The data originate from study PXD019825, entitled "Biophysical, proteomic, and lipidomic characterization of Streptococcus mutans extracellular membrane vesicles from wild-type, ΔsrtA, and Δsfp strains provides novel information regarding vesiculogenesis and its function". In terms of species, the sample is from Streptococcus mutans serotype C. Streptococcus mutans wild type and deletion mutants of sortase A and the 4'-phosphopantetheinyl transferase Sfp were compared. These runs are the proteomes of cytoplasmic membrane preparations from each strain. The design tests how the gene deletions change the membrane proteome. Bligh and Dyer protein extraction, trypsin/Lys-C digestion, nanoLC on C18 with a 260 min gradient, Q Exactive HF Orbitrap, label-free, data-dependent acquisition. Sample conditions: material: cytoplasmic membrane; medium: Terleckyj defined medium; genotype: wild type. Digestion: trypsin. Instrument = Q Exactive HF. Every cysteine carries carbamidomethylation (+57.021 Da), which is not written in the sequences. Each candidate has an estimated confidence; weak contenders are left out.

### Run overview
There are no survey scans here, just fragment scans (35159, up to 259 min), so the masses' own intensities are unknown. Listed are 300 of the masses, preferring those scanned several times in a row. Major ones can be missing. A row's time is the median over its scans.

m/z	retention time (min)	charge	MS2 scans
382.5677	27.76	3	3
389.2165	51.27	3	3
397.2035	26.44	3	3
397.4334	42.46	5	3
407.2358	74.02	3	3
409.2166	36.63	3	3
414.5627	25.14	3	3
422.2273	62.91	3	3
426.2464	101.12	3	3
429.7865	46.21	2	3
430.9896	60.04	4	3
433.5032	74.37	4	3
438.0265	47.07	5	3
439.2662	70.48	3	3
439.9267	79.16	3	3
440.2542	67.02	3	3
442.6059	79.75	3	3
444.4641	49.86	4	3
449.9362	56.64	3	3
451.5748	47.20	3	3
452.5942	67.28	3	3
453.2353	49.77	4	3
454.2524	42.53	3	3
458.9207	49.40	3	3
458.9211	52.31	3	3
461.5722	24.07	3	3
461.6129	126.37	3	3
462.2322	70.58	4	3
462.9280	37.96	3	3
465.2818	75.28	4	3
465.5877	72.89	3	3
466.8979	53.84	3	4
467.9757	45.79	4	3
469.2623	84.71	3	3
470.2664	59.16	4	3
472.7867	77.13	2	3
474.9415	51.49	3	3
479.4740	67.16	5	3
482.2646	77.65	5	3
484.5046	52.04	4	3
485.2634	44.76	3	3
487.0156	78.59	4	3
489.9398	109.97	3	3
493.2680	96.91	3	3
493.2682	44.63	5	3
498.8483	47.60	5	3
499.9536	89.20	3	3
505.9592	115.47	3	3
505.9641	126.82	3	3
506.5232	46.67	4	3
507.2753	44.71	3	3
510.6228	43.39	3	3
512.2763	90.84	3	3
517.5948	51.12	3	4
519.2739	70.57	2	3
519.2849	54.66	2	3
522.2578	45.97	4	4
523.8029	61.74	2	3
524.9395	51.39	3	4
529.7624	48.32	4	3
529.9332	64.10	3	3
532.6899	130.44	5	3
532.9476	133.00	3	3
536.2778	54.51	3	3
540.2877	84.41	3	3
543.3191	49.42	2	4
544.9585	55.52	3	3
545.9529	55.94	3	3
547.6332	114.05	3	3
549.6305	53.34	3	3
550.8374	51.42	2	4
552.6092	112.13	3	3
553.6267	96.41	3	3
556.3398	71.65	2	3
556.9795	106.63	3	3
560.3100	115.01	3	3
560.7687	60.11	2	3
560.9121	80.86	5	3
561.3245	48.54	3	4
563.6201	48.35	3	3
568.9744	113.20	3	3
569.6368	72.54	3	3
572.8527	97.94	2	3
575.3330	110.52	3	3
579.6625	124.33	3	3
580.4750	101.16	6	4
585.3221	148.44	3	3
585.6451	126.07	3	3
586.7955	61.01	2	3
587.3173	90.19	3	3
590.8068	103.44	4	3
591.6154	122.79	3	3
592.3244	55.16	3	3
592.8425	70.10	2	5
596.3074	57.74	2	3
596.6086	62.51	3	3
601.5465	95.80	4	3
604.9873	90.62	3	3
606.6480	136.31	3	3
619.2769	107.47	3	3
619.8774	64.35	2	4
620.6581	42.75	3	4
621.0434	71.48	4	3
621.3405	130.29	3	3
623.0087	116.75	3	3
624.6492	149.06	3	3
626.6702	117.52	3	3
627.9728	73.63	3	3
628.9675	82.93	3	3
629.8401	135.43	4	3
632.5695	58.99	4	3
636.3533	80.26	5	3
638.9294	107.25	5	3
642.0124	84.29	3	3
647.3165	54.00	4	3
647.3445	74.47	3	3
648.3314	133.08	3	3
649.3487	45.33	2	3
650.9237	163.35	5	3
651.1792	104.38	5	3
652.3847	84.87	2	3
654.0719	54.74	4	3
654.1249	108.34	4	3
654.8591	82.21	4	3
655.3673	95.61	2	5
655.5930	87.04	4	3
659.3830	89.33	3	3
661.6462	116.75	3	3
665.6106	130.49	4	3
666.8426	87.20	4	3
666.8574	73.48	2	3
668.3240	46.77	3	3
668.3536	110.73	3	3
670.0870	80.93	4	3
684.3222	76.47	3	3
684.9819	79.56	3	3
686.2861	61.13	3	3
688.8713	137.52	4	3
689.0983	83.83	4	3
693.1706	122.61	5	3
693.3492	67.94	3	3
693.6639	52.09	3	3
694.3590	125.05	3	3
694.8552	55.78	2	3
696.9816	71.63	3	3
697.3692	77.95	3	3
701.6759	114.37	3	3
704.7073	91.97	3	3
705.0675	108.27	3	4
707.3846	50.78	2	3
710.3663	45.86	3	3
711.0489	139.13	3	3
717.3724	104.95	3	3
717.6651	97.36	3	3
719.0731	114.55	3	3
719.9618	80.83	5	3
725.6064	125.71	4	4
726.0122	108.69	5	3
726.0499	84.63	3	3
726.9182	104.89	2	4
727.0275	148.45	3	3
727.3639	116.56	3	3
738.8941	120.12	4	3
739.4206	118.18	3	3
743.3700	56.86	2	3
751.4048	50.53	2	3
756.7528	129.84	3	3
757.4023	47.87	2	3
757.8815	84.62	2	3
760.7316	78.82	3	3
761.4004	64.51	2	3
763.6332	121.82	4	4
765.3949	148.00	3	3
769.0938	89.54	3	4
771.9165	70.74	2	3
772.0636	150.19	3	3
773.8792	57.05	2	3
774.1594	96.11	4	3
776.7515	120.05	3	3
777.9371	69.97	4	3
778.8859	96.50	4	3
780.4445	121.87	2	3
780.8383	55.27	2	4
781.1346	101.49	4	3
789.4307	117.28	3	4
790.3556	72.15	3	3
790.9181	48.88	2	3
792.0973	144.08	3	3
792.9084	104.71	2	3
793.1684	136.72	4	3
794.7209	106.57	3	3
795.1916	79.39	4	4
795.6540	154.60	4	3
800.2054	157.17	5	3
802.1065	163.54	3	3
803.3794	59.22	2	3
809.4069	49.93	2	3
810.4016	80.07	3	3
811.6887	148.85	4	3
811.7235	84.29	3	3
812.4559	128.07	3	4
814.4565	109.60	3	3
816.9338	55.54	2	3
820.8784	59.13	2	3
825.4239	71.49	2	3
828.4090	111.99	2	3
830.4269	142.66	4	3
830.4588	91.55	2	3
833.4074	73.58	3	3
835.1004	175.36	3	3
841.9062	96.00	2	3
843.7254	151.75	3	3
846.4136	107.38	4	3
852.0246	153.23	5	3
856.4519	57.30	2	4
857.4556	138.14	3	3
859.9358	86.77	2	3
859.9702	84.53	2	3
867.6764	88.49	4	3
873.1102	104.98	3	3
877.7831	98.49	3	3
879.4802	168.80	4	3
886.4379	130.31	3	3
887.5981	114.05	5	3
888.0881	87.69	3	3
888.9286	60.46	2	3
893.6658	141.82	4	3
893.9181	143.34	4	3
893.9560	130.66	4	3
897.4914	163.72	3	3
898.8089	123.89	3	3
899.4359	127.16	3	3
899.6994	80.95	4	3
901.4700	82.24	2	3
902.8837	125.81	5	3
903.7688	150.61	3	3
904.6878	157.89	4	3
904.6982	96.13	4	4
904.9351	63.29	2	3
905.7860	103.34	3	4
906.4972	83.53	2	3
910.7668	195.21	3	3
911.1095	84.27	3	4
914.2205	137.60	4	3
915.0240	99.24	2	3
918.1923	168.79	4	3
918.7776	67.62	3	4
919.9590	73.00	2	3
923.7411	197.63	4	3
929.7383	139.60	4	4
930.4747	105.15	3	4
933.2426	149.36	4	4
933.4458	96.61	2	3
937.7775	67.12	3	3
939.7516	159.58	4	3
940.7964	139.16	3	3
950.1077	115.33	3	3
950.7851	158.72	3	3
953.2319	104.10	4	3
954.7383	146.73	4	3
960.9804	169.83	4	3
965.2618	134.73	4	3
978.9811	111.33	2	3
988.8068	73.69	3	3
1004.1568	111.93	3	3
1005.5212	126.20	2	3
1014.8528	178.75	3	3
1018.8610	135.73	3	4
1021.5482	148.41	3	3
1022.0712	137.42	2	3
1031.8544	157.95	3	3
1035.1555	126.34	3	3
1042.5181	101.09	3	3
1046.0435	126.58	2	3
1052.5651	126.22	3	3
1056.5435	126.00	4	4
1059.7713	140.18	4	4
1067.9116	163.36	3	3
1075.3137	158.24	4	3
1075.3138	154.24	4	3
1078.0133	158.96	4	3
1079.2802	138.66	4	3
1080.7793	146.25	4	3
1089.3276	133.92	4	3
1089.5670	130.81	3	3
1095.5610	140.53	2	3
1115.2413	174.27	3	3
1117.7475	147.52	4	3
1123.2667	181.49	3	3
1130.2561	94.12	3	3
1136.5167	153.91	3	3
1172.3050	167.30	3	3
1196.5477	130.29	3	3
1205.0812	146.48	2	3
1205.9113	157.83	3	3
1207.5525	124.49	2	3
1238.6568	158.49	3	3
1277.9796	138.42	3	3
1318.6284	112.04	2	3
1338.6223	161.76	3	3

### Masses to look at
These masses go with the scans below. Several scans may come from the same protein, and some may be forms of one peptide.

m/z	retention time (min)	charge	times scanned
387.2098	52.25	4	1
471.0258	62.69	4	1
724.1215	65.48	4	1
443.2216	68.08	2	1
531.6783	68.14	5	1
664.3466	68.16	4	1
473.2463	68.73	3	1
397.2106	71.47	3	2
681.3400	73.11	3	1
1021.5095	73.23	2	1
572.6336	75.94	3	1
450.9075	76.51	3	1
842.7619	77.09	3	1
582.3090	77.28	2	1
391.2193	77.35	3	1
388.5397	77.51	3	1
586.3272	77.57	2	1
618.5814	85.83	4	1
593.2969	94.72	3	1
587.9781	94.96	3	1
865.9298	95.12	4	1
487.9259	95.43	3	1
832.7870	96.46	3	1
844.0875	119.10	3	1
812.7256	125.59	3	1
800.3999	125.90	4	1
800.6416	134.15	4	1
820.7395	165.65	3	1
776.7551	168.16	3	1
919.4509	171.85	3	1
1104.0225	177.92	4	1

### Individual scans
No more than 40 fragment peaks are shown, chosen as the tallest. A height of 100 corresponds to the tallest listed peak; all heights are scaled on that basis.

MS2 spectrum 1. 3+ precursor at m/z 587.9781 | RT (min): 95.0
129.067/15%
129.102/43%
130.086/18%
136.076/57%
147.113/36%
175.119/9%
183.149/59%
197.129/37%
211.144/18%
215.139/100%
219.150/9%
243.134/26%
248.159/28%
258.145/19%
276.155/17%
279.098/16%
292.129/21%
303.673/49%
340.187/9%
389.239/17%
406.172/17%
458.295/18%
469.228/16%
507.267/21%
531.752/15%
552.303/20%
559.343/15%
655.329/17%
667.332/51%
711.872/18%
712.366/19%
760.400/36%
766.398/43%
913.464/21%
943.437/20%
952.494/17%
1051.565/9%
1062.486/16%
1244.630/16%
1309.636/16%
Explained peaks:
215.14,a2
129.10,y1-H2O
147.11,y1
760.40,y13^2
248.16,y2
243.13,b2
507.27,y13^3
943.44,b8-H2O
711.87,y12^2
130.09,y1-NH3
458.30,y4
952.49,y8
655.33,y11^2
469.23,int PLEE
1309.64,y11
559.34,y5
1051.57,y9
340.19,b3
ID: ELPLEEVEIETPITK and a sodium ion in place of a proton (+21.982 Da), position not fixed by the fragments
Est. probability: 90%

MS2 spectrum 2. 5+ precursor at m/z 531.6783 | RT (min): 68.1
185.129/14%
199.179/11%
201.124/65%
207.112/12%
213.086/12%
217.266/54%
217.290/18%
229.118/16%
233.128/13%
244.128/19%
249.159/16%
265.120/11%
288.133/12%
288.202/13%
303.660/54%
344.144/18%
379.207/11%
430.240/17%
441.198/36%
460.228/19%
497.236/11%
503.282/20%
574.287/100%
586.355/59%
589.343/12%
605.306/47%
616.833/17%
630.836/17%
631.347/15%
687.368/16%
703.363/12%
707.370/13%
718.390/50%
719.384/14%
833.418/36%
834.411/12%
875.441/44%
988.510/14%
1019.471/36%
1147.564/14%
Explained peaks:
574.29,b10^2
875.44,y7
441.20,int PDID
503.28,y4
244.13,int TAA
460.23,b8^2
344.14,int DID
630.84,b11^2
1147.56,b10
988.51,y8
707.37,b6
703.36,b12-H2O^2
ID: KLQEAHPDIDIYTAALDEKLNEK
Est. probability: 90%

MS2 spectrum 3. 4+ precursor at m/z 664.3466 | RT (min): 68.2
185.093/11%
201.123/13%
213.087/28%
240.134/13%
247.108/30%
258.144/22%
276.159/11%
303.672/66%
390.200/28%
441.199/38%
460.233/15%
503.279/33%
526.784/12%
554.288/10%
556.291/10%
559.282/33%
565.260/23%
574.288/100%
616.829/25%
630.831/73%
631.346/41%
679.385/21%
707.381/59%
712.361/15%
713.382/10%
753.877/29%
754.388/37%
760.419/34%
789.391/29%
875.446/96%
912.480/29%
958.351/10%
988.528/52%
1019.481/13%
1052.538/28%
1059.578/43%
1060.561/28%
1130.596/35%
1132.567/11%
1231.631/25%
The same neutral mass as scan 2, at another charge and at about the same time. Shared peaks include scan 2's b6, b8^2, b10^2, b11^2, y4, y7 and y8.
Explained peaks:
574.29,b10^2
875.45,y7
630.83,b11^2
707.38,b6
988.53,y8
1059.58,y9
441.20,int PDID
1130.60,y10
760.42,y6
503.28,y4
753.88,b13-H2O^2
789.39,b14-H2O^2
213.09,int PD
390.20,y3
1231.63,y11
258.14,y2-H2O
679.39,a6
460.23,b8^2
712.36,b12^2
185.09,int PD-CO
276.16,y2
556.29,b15^3
ID: KLQEAHPDIDIYTAALDEKLNEK
Est. probability: 99%

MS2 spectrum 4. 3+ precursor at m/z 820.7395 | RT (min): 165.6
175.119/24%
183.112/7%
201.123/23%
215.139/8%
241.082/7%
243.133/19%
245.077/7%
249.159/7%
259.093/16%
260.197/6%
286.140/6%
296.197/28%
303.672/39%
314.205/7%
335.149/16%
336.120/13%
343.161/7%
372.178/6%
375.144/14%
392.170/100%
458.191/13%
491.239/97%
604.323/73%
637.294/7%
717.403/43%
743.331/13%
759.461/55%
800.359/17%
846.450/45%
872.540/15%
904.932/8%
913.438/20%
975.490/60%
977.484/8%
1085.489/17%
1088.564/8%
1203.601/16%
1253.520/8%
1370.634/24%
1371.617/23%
Explained peaks: nothing assigned
ID: not identified

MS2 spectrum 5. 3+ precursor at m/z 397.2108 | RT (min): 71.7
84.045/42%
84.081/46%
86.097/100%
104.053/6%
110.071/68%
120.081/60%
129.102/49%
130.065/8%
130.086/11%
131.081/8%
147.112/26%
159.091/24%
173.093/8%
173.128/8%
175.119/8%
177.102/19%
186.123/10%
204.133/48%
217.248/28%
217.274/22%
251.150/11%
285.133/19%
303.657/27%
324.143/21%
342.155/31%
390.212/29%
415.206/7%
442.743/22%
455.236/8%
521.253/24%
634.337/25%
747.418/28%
Explained peaks:
86.10,Imm-L/I
110.07,Imm-H
120.08,Imm-F
129.10,y1-H2O
204.13,y2
84.08,Imm-K-NH3
342.16,int GFH
390.21,y3
747.42,y6
147.11,y1
634.34,y5
159.09,Imm-W
521.25,y4
442.74,y7^2
285.13,int FH
251.15,int HL
130.09,y1-NH3
186.12,y2-H2O
131.08,a2
455.24,int GFHL
104.05,Imm-M
ID: TGFHLIMWGK
Est. probability: 99%

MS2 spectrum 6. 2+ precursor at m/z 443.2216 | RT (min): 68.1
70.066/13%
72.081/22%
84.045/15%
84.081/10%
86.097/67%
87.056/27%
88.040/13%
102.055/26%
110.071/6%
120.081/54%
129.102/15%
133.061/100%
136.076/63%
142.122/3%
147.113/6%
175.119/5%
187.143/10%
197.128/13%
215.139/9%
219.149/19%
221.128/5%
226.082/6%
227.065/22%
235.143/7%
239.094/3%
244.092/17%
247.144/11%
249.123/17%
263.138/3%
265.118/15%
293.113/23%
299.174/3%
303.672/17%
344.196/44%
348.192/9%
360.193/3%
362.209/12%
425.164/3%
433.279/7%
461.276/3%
Explained peaks:
133.06,y1
86.10,Imm-L/I
136.08,Imm-Y
120.08,Imm-F
344.20,b3-H2O
87.06,Imm-N
102.06,Imm-E
293.11,int YE
72.08,Imm-V
219.15,int FV-CO
244.09,y2-H2O
249.12,int TF
265.12,int YE-CO
84.05,Imm-E-H2O
197.13,b2-H2O
362.21,b3
247.14,int FV
187.14,a2
348.19,int TFV
215.14,b2
235.14,int VY-CO
433.28,a4
221.13,int TF-CO
263.14,int VY
461.28,b4
425.16,y3
ID: LTFVYEN
Est. probability: 85%

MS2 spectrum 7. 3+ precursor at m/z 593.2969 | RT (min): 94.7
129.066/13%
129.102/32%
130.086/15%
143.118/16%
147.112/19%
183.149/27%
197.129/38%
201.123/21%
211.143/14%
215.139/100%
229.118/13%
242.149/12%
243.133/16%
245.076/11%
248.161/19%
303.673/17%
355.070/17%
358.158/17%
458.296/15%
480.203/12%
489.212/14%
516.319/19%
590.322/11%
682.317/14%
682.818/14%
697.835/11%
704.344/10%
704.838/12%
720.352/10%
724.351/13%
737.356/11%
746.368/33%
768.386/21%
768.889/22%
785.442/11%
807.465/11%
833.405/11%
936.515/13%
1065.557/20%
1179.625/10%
Explained peaks:
215.14,a2
129.10,y1-H2O
768.89,y13^2 isotope
768.39,y13^2
147.11,y1
248.16,y2
358.16,int EVE
243.13,b2
130.09,y1-NH3
458.30,y4
ID: ELPLEEVEIETPITK with a calcium ion in place of two protons (+37.947 Da); the site is not settled
Est. probability: 40%

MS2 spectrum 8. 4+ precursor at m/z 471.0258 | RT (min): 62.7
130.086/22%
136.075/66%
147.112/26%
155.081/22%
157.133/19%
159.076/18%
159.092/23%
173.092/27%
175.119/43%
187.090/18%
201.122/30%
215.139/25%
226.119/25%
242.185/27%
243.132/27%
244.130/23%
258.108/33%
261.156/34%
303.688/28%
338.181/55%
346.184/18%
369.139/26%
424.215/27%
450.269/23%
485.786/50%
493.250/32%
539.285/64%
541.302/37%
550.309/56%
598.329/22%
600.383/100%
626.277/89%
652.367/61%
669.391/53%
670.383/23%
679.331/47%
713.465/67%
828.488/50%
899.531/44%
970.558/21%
Explained peaks:
600.38,y5
713.47,y6
652.37,b6-NH3
550.31,y10^2
669.39,b6
828.49,y7
485.79,y9^2
899.53,y8
175.12,y1
541.30,y10-H2O^2
258.11,int EQ
201.12,int SI
243.13,int LE
242.19,int KL
215.14,int LE-CO
450.27,y8^2
970.56,y9
ID: VKLEQALEAADIKPSIR
Est. probability: 99%

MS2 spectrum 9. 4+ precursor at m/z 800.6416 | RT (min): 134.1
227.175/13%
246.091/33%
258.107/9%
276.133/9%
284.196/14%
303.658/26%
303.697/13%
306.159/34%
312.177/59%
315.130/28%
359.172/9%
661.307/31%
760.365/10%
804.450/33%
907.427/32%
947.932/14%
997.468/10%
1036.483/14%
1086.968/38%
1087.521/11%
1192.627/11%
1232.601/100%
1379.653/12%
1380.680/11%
Explained peaks:
1232.60,y10
312.18,y2
907.43,y7
661.31,y5
315.13,int GEQ
284.20,b3
1036.48,y8
1379.65,y11
760.37,y6
258.11,int EQ
276.13,int FQ
ID: IAVFASGN(+0.98)GSNFQVIGEQFPVEFVFSDHR
Est. probability: 65%
Next best: IAVFASGNGSN(+0.98)FQVIGEQFPVEFVFSDHR [15%]

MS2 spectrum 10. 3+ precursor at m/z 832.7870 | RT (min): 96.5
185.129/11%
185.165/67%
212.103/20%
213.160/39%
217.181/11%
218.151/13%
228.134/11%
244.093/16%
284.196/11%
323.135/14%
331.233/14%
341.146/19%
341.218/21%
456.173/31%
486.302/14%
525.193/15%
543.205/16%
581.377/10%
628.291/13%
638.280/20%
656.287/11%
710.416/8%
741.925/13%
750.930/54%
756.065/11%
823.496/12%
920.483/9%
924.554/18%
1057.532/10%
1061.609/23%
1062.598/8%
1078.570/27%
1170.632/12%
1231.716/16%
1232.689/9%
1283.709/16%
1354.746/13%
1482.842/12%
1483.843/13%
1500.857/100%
Explained peaks:
1500.86,y14
185.17,a2
750.93,y14^2
213.16,b2
456.17,int PNED
1078.57,y20^2
1061.61,y9
341.22,b3
212.10,int PN
341.15,int PNE
924.55,y8
1231.72,y11
543.21,int PNEDS
244.09,int NE
331.23,y3
323.14,int PNE-H2O
218.15,y2
1483.84,y14-H2O isotope
741.93,y14-H2O^2
1482.84,y14-H2O
823.50,y7
228.13,int VQ
185.13,int LA
656.29,int PNEDSI
581.38,y5
710.42,y6
ID: LVQPNEDSIPTAGLHTIEHLLAK
Est. probability: 99%

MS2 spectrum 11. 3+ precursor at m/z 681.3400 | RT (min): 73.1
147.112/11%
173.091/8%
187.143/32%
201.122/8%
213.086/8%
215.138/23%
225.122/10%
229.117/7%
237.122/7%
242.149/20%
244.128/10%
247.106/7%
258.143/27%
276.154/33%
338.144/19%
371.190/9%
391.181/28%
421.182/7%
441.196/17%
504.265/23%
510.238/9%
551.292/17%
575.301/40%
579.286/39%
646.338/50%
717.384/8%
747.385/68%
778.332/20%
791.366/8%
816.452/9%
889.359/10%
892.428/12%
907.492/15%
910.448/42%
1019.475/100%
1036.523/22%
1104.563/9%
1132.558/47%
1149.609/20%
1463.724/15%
Explained peaks:
1019.48,b9
747.39,y7
646.34,y6
1132.56,b10
910.45,y8
575.30,y5
579.29,b5
276.15,y2
391.18,y3
258.14,y2-H2O
504.27,y4
242.15,b2
338.14,int EAH
551.29,a5
441.20,int PDID
1463.72,y13
147.11,y1
225.12,b2-NH3
244.13,int TAA
1104.56,a10
510.24,b9^2
371.19,b3
213.09,int PD
201.12,int DI-CO
791.37,b7
173.09,int TA
229.12,int DI
421.18,int AHPD
ID: LQEAHPDIDIYTAALDEK
Est. probability: 99%

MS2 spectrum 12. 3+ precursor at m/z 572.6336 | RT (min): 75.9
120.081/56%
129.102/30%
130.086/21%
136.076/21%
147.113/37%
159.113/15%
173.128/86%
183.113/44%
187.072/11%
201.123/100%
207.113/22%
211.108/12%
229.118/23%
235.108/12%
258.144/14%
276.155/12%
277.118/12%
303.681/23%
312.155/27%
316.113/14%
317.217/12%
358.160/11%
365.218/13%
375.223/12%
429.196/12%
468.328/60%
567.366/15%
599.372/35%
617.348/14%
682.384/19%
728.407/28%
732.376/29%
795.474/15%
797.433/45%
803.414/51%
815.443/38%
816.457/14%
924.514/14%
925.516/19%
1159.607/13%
Explained peaks:
201.12,a2
120.08,Imm-F
147.11,y1
129.10,y1-H2O
312.16,b3-H2O
229.12,b2
130.09,y1-NH3
682.38,y6
795.47,y7
567.37,y5
159.11,y3^2
924.51,y8
317.22,y3
211.11,b2-H2O
358.16,int ELD
ID: EVTVESFELDHIAVK
Est. probability: 99%
Likely also present: RVLVMESVADELVEK (3+), giving y2 276.16, y3 375.22, b4 468.33, b5 599.37, y5 617.35, b6 728.41, y6 732.38, y7 803.41, b7 815.44

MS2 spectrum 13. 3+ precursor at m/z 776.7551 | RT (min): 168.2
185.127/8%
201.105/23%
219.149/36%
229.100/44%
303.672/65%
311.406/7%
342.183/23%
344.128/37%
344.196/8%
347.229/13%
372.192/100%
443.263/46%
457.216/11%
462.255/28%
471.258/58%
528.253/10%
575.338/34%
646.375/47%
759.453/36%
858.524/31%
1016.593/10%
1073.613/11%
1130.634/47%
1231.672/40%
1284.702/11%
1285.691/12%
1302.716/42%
Explained peaks:
372.19,b3
471.26,b4
1130.63,y12
646.38,y6
443.26,a4
229.10,int PM
1302.72,y14
1231.67,y13
344.13,int DPM
759.45,y7
575.34,y5
858.52,y8
462.26,y4
201.11,int PM-CO
342.18,int PML
347.23,y3
1285.69,y14-NH3
1284.70,y14-H2O
1073.61,y11
1016.59,y10
344.20,a3
185.13,int LA
ID: (-17.03)-QIFVVDPMLATGGSAVLAIDSLK
Est. probability: 99%

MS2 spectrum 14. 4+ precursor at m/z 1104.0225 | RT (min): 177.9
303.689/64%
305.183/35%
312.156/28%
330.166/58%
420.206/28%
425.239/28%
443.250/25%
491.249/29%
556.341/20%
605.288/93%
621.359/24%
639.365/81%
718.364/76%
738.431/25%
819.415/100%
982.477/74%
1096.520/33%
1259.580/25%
Explained peaks:
819.42,y8
605.29,y6
639.37,b6-H2O
718.36,y7
982.48,y9
330.17,b3
305.18,y3
1096.52,y10
491.25,y5
420.21,y4
425.24,b4-H2O
312.16,b3-H2O
443.25,b4
738.43,b7-H2O
1259.58,y11
556.34,b5
ID: EVTLLTVEQDIDDGVTEFEVEFTKDATEYNYTINADTGK
Est. probability: 90%

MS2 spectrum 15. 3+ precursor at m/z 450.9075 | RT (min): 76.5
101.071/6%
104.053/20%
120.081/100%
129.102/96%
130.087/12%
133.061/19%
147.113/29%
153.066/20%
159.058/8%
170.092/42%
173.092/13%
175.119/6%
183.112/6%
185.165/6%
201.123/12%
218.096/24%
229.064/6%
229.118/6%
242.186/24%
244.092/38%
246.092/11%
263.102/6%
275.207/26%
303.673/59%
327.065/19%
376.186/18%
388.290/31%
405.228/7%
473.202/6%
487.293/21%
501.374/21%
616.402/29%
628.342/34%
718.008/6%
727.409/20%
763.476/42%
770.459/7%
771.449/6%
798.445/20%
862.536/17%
Explained peaks:
120.08,Imm-F
129.10,y1-H2O
763.48,y6
244.09,int DQ
388.29,y3
147.11,y1
616.40,y5
275.21,y2
242.19,int LK
218.10,a2
487.29,y8-NH3^2
501.37,y4
104.05,Imm-M
376.19,int FDI
862.54,y7
201.12,int DI-CO
130.09,y1-NH3
246.09,b2
229.12,int DI
229.06,b2-NH3
263.10,int FD
101.07,Imm-Q
ID: NMDQVFDILKK
Est. probability: 99%

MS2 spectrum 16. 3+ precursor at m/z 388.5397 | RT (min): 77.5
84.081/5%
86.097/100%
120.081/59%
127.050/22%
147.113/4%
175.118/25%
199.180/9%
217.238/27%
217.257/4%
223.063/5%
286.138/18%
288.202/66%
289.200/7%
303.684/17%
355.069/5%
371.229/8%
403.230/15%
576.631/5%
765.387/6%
Explained peaks:
86.10,Imm-L/I
288.20,y2
120.08,Imm-F
175.12,y1
286.14,b3
403.23,y3
765.39,y6
ID: GDLITNFDIR
Est. probability: 99%

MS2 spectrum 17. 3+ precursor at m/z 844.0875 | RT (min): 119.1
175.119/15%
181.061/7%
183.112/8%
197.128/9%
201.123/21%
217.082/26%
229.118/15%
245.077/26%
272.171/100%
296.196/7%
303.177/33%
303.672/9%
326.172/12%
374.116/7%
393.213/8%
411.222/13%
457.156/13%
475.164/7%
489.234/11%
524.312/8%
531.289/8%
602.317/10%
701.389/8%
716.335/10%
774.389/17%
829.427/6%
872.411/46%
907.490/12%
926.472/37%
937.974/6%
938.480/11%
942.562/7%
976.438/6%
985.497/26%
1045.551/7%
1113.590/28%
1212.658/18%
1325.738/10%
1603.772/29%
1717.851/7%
Explained peaks:
872.41,y7
303.18,y2
1113.59,y9
985.50,y8
245.08,b2
217.08,a2
201.12,int VE-CO
1212.66,y10
175.12,y1
229.12,int VE
457.16,b4-H2O
907.49,y15^2
326.17,int EPV
489.23,int PVEY
1325.74,y11
602.32,int PVEYL
197.13,int PV
531.29,y4
701.39,int PVEYLV
374.12,b3
475.16,b4
ID: DEETLEPVEYLVKLPEDIDQR
Est. probability: 99%

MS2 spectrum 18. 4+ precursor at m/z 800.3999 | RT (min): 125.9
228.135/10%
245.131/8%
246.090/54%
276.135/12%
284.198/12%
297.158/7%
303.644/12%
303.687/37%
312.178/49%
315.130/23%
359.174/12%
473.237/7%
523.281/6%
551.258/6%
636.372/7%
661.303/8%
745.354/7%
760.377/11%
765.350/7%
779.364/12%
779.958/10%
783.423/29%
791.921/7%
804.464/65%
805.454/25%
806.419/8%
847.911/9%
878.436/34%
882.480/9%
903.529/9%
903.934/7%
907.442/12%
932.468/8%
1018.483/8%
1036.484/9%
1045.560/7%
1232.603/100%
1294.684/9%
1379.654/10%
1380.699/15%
Explained peaks:
1232.60,y10
312.18,y2
315.13,int GEQ
907.44,y7
284.20,b3
760.38,y6
1379.65,y11
1036.48,y8
1018.48,b11
661.30,y5
473.24,int FPVE
903.93,y15^2
745.35,y12-H2O^2
ID: IAVFASGNGSNFQVIGEQFPVEFVFSDHR
Est. probability: 90%

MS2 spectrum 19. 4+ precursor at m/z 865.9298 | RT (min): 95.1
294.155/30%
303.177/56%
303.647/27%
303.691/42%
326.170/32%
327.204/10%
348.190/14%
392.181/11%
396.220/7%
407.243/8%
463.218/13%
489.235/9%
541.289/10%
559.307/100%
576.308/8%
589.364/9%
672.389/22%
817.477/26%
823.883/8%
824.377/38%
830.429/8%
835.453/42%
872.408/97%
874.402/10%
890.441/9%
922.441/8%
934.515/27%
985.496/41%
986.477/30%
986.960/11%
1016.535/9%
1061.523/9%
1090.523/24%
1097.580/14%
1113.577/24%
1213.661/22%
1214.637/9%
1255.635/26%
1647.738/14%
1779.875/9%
Explained peaks: nothing assigned
ID: unknown

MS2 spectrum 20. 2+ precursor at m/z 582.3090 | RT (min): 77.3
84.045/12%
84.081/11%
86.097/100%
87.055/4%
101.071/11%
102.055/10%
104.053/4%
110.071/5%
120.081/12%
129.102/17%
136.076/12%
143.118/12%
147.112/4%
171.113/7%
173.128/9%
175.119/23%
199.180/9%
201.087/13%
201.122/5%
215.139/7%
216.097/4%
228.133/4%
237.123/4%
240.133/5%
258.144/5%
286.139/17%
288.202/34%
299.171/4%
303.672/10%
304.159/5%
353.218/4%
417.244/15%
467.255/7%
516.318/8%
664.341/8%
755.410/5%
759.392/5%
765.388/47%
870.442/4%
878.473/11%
Same neutral mass as scan 16, in a different charge state and at about the same time. Recurring here: scan 16's b3, y1, y2 and y6.
Explained peaks:
86.10,Imm-L/I
765.39,y6
288.20,y2
175.12,y1
286.14,b3
120.08,Imm-F
878.47,y7
664.34,y5
215.14,int IT
258.14,a3
87.06,Imm-N
216.10,int TN
ID: GDLITNFDIR
Est. probability: 98%

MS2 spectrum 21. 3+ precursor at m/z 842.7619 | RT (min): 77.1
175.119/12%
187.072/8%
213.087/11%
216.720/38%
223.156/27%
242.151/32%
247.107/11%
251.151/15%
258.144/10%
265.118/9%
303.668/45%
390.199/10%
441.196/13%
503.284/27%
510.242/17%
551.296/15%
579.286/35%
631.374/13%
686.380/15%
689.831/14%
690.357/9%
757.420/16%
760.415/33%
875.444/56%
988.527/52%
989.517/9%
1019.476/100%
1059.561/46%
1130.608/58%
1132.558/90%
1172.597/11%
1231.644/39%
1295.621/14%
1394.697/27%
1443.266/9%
Against scan 2, the neutral mass is about 128.09 Da lighter. Recurring here: scan 2's y4, y7 and y8. Moved by the same mass, divided by the ion's charge: that scan's b6 to 579.29 (b5 here), b10 to 1019.48 (b9 here), b10^2 to 510.24 (b9^2 here).
Explained peaks:
1019.48,b9
1132.56,b10
1130.61,y10
875.44,y7
988.53,y8
1059.56,y9
1231.64,y11
579.29,b5
760.42,y6
242.15,b2
503.28,y4
1394.70,y12
510.24,b9^2
689.83,b12-H2O^2
1295.62,b11
441.20,int PDID
631.37,y5
213.09,int PD
247.11,int YT-H2O
258.14,y2-H2O
390.20,y3
265.12,int YT
ID: LQEAHPDIDIYTAALDEKLNEK
Est. probability: 99%

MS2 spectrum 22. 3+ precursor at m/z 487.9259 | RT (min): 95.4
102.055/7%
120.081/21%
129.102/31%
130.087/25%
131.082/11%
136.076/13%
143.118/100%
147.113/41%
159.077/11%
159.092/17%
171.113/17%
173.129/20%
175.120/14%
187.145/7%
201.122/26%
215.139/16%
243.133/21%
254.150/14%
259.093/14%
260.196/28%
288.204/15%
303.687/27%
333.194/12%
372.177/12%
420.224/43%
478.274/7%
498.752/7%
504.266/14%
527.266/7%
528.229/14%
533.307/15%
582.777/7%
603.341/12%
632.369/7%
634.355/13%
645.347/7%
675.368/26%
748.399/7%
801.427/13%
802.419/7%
Explained peaks:
420.22,y3
147.11,y1
129.10,y1-H2O
130.09,y1-NH3
159.09,Imm-W
533.31,y4
254.15,b3-H2O
801.43,y7-H2O
634.36,y5
372.18,int LEE
333.19,y2
159.08,b2
131.08,a2
748.40,y6
102.06,Imm-E
ID: ASLEEIANTISWK
Est. probability: 99%

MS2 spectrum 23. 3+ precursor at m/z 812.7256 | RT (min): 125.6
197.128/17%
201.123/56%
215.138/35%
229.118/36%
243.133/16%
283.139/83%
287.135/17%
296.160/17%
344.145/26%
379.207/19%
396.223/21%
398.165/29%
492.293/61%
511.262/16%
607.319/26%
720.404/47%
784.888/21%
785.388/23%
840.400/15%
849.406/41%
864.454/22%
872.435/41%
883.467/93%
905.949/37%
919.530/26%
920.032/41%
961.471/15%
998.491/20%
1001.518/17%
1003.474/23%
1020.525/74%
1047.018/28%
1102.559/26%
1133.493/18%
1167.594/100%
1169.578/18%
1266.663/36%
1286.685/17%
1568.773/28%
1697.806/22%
Explained peaks:
1167.59,y9
883.47,y7
283.14,int PGQ
1020.53,y8
492.29,y4
201.12,a2
720.40,y6
849.41,y14^2
905.95,y15^2
1266.66,y10
229.12,b2
215.14,int IE-CO
398.17,int DPGQ
1047.02,y18^2
1568.77,y13
607.32,y5
344.15,b3
785.39,y13^2 isotope
1697.81,y14
396.22,int PGQI
784.89,y13^2
998.49,y17^2
379.21,y3
243.13,int IE
961.47,y16-NH3^2
840.40,y14-H2O^2
ID: VEDPGQIEGNMVFHYLDIFGR
Est. probability: 99%

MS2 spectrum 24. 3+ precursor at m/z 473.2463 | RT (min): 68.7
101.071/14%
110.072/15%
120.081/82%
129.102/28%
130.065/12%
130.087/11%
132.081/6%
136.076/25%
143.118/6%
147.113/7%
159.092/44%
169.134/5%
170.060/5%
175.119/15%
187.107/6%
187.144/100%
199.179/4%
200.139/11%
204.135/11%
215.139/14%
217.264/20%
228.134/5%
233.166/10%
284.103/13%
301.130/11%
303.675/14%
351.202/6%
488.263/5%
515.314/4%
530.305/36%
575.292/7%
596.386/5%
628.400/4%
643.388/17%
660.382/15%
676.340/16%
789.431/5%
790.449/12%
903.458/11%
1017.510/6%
Explained peaks:
187.14,a2
120.08,Imm-F
159.09,Imm-W
129.10,y1-H2O
676.34,y6
110.07,Imm-H
215.14,b2
903.46,y8
301.13,int WN
204.14,y2
130.09,y1-NH3
200.14,int NL-CO
147.11,y1
575.29,y5
187.11,y2-NH3
351.20,y3
1017.51,y9
789.43,y7
488.26,y4
228.13,int NL
ID: TLWNNLTSHFGK
Est. probability: 99%

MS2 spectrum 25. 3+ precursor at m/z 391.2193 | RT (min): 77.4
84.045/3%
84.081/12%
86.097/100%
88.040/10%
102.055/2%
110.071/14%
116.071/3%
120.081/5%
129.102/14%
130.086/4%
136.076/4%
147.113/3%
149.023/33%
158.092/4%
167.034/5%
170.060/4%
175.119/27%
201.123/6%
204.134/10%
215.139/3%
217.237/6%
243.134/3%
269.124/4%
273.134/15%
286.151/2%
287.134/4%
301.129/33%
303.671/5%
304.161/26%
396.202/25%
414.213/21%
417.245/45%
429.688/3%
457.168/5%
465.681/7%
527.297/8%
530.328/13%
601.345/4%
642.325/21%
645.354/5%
Explained peaks:
86.10,Imm-L/I
417.25,y3
301.13,b2
175.12,y1
304.16,y2
396.20,b3-H2O
414.21,b3
642.33,b5
273.13,a2
110.07,Imm-H
530.33,y4
88.04,Imm-D
527.30,b4
645.35,y5
287.13,y2-NH3
158.09,y1-NH3
136.08,Imm-Y
215.14,int LE-CO
84.05,Imm-E-H2O
243.13,int LE
102.06,Imm-E
286.15,y2-H2O
ID: HYLLDILER
Est. probability: 99%

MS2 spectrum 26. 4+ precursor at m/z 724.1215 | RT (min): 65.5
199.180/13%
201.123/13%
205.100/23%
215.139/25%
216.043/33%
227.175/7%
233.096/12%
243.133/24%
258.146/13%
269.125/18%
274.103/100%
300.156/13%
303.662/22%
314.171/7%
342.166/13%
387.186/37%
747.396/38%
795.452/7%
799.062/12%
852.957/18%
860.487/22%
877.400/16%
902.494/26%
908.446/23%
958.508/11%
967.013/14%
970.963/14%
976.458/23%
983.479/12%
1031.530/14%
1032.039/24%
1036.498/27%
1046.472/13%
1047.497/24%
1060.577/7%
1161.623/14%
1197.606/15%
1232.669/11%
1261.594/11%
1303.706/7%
Explained peaks:
274.10,b3
747.40,y6
387.19,b4
902.49,y17^2
215.14,int LT
243.13,int EL
1032.04,y19^2 isotope
908.45,b19-H2O^2
860.49,y7
852.96,y16^2
1197.61,y23^2
967.01,y18^2
1031.53,y19^2
199.18,int LL-CO
258.15,y2-NH3
201.12,int LS
300.16,int GEL
1232.67,y11
958.51,y18-NH3^2
1303.71,y12
795.45,y15^2
227.18,int LL
ID: SGELLSGSTEEVDTGKAATSLLTNKEQK
Est. probability: 90%

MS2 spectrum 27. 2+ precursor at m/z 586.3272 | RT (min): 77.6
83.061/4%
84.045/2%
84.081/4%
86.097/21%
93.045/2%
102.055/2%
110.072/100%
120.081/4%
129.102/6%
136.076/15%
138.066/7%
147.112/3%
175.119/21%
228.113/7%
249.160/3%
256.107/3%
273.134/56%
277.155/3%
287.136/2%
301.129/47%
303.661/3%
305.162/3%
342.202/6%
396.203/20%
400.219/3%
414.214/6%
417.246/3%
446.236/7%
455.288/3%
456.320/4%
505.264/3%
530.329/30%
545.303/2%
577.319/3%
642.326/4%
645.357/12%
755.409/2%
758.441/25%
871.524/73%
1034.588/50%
Same neutral mass as scan 25, in a different charge state and at about the same time. Recurring here: that scan's b2, b3, b5, y1, y3, y4 and y5.
Explained peaks:
110.07,Imm-H
871.52,y7
273.13,a2
1034.59,y8
301.13,b2
530.33,y4
758.44,y6
86.10,Imm-L/I
175.12,y1
396.20,b3-H2O
136.08,Imm-Y
645.36,y5
342.20,int LLD
414.21,b3
642.33,b5
417.25,y3
277.16,int YL
577.32,parent-H2O^2
249.16,int YL-CO
400.22,y3-NH3
455.29,int LLDI
505.26,int YLLD
755.41,b6
287.14,y2-NH3
84.05,Imm-E-H2O
102.06,Imm-E
ID: HYLLDILER
Est. probability: 99%

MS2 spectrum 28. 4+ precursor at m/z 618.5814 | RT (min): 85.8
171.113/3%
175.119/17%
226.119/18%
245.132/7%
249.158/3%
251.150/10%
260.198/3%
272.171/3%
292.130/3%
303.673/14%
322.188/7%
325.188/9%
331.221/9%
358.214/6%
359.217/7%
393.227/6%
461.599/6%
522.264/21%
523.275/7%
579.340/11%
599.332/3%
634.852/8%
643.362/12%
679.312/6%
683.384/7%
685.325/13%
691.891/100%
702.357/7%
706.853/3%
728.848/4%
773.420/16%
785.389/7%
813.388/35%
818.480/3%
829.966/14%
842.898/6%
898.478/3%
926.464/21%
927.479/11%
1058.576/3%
Explained peaks:
691.89,y12^2
813.39,b7
926.46,b8
522.26,b5
226.12,int PQ
175.12,y1
773.42,y13^2
829.97,y14^2
685.33,b6
643.36,y11^2
579.34,y10^2
251.15,b2
325.19,int PQV
331.22,y2
634.85,y11-NH3^2
322.19,b3
785.39,a7
683.38,y12-NH3^2
393.23,b4
461.60,y12^3
292.13,int YQ
171.11,int LG
599.33,y5-NH3
898.48,a8
1058.58,y9
ID: IHAAEYQLYPQVLESLGVERR
Est. probability: 99%

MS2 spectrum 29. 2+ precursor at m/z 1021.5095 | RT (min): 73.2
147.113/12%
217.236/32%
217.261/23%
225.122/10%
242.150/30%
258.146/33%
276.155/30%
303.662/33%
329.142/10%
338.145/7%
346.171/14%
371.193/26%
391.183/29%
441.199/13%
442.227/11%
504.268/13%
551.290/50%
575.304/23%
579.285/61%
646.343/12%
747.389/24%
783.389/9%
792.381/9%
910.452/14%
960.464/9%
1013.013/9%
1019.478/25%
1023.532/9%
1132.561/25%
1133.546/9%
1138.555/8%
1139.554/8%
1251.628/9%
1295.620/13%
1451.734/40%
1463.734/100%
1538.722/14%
The same neutral mass as scan 11, in a different charge state and at about the same time. The peaks in common include that scan's y2, y3, y4, y5, y6, y7, y8 and y13.
Explained peaks:
1463.73,y13
579.29,b5
551.29,a5
258.15,y2-H2O
242.15,b2
276.16,y2
391.18,y3
371.19,b3
1132.56,b10
1019.48,b9
747.39,y7
575.30,y5
1538.72,b14
910.45,y8
441.20,int PDID
504.27,y4
1295.62,b11
147.11,y1
646.34,y6
442.23,b4
225.12,b2-NH3
1023.53,y9
1013.01,parent-NH3^2
1251.63,y11
792.38,y14-NH3^2
1139.55,y10 isotope
1138.56,y10
338.15,int EAH
ID: LQEAHPDIDIYTAALDEK
Est. probability: 99%

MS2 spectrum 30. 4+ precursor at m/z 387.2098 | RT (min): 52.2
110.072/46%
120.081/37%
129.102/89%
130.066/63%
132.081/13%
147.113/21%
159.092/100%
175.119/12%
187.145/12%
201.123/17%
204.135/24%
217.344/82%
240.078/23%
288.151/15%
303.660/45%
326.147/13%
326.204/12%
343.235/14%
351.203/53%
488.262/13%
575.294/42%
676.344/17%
Compared with scan 24, this peptide measures about 128.09 Da heavier. The peaks in common include scan 24's y1, y2, y3, y4, y5 and y6. Shifted by that mass: scan 24's b2 to 343.24 (b3 here).
Explained peaks:
159.09,Imm-W
129.10,y1-H2O
351.20,y3
110.07,Imm-H
575.29,y5
120.08,Imm-F
204.14,y2
147.11,y1
676.34,y6
288.15,y5^2
343.24,b3
326.15,int TSH
488.26,y4
326.20,b3-NH3
ID: KTLWNNLTSHFGK
Est. probability: 99%

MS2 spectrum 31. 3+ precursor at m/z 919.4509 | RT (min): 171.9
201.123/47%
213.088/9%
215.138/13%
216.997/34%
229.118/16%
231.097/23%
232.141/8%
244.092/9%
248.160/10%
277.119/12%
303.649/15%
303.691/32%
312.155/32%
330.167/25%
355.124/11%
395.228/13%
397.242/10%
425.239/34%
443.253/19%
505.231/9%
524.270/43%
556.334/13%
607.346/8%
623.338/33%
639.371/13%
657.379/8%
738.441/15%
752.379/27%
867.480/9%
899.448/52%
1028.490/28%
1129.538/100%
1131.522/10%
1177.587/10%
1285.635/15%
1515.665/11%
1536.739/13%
Relative to scan 14, this peptide measures about 1656.73 Da lighter. Shared peaks include scan 14's b3, b4 and b5.
Explained peaks:
1129.54,y9
899.45,y7
201.12,a2
524.27,y4
425.24,b4-H2O
623.34,y5
312.16,b3-H2O
1028.49,y8
752.38,y6
330.17,b3
231.10,int TE
443.25,b4
229.12,b2
1285.64,y11
738.44,b7-H2O
556.33,b5
395.23,y3
215.14,int TL
639.37,b6-H2O
277.12,int EF
1515.67,y13
248.16,y2
213.09,int TE-H2O
505.23,int EFEV
244.09,int QD
867.48,b8-H2O
657.38,b6
ID: EVTLLTVEQDIDDGVTEFEVEFTK
Est. probability: 99%

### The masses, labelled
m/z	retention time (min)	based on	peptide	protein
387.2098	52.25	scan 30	KTLWNNLTSHFGK	rsmA
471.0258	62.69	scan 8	VKLEQALEAADIKPSIR	rsmA
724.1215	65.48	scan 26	SGELLSGSTEEVDTGKAATSLLTNKEQK	DUF4230 domain-containing protein (A0AAX1K285)
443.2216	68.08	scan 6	LTFVYEN	DUF4230 domain-containing protein (A0AAX1K285)
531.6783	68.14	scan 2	KLQEAHPDIDIYTAALDEKLNEK	upp
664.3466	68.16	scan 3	KLQEAHPDIDIYTAALDEKLNEK	upp
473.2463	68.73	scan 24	TLWNNLTSHFGK	rsmA
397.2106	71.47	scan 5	TGFHLIMWGK	luxS
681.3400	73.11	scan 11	LQEAHPDIDIYTAALDEK	upp
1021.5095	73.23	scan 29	LQEAHPDIDIYTAALDEK	upp
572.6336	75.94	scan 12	EVTVESFELDHIAVK	luxS
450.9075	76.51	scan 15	NMDQVFDILKK	a variant or close relative of trpS
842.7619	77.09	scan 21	LQEAHPDIDIYTAALDEKLNEK	upp
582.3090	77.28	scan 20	GDLITNFDIR	luxS
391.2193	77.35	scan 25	HYLLDILER	trpS
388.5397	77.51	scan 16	GDLITNFDIR	luxS
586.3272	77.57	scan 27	HYLLDILER	trpS
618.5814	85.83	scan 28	IHAAEYQLYPQVLESLGVERR	purN
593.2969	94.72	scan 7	ELPLEEVEIETPITK with a calcium ion in place of two protons (+37.947 Da); the site is not settled (only a guess)	upp, if the peptide is right
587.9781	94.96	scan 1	ELPLEEVEIETPITK with a sodium ion in place of a proton (+21.982 Da) (unlocalised)	upp
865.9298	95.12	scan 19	no label	-
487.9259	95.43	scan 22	ASLEEIANTISWK	luxS
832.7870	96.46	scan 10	LVQPNEDSIPTAGLHTIEHLLAK	luxS
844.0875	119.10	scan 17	DEETLEPVEYLVKLPEDIDQR	upp
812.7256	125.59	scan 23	VEDPGQIEGNMVFHYLDIFGR	trpS
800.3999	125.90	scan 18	IAVFASGNGSNFQVIGEQFPVEFVFSDHR	purN
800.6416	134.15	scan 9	IAVFASGN(+0.98)GSNFQVIGEQFPVEFVFSDHR (uncertain)	purN, if the peptide is right
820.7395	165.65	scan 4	no label	-
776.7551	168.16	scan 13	(-17.03)-QIFVVDPMLATGGSAVLAIDSLK	upp
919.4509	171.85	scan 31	EVTLLTVEQDIDDGVTEFEVEFTK	PepSY domain-containing protein (A0AAX1K148)
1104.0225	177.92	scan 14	EVTLLTVEQDIDDGVTEFEVEFTKDATEYNYTINADTGK	PepSY domain-containing protein (A0AAX1K148)

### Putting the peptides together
- Scans 1, 2, 3, 11, 13, 17, 21 and 29: 6 peptides of Uracil phosphoribosyltransferase (upp, Q8DST6). These scans cover residues 47-61, 105-148 and 169-191 of its 209 residues. Scan 7 may belong here too.
- Scans 5, 10, 12, 16, 20 and 22: 5 peptides of S-ribosylhomocysteine lyase (luxS, Q8DVK8). These scans cover residues 4-18, 33-65, 84-93 and 105-117 of its 160 residues.
- Scans 6 and 26: 2 peptides of DUF4230 domain-containing protein (IGS65_009365, A0AAX1K285). These scans cover residues 141-168 and 199-205 of its 205 residues.
- Scans 8, 24 and 30: 3 peptides of Ribosomal RNA small subunit methyltransferase A (rsmA, A0AAX1K165). These scans cover residues 235-247 and 253-269 of its 291 residues.
- Scans 14 and 31: 2 peptides of PepSY domain-containing protein (IGS65_005655, A0AAX1K148). These scans cover residues 77-115 of its 126 residues.
- Scans 15, 23, 25 and 27: 3 peptides of Tryptophan--tRNA ligase (trpS, Q8DRR1) or of its close relatives.
- Scans 18 and 28: 2 peptides of Phosphoribosylglycinamide formyltransferase (purN, A0AAX1K1L7). These scans cover residues 5-33 and 164-184 of its 184 residues. Scan 9 may belong here too.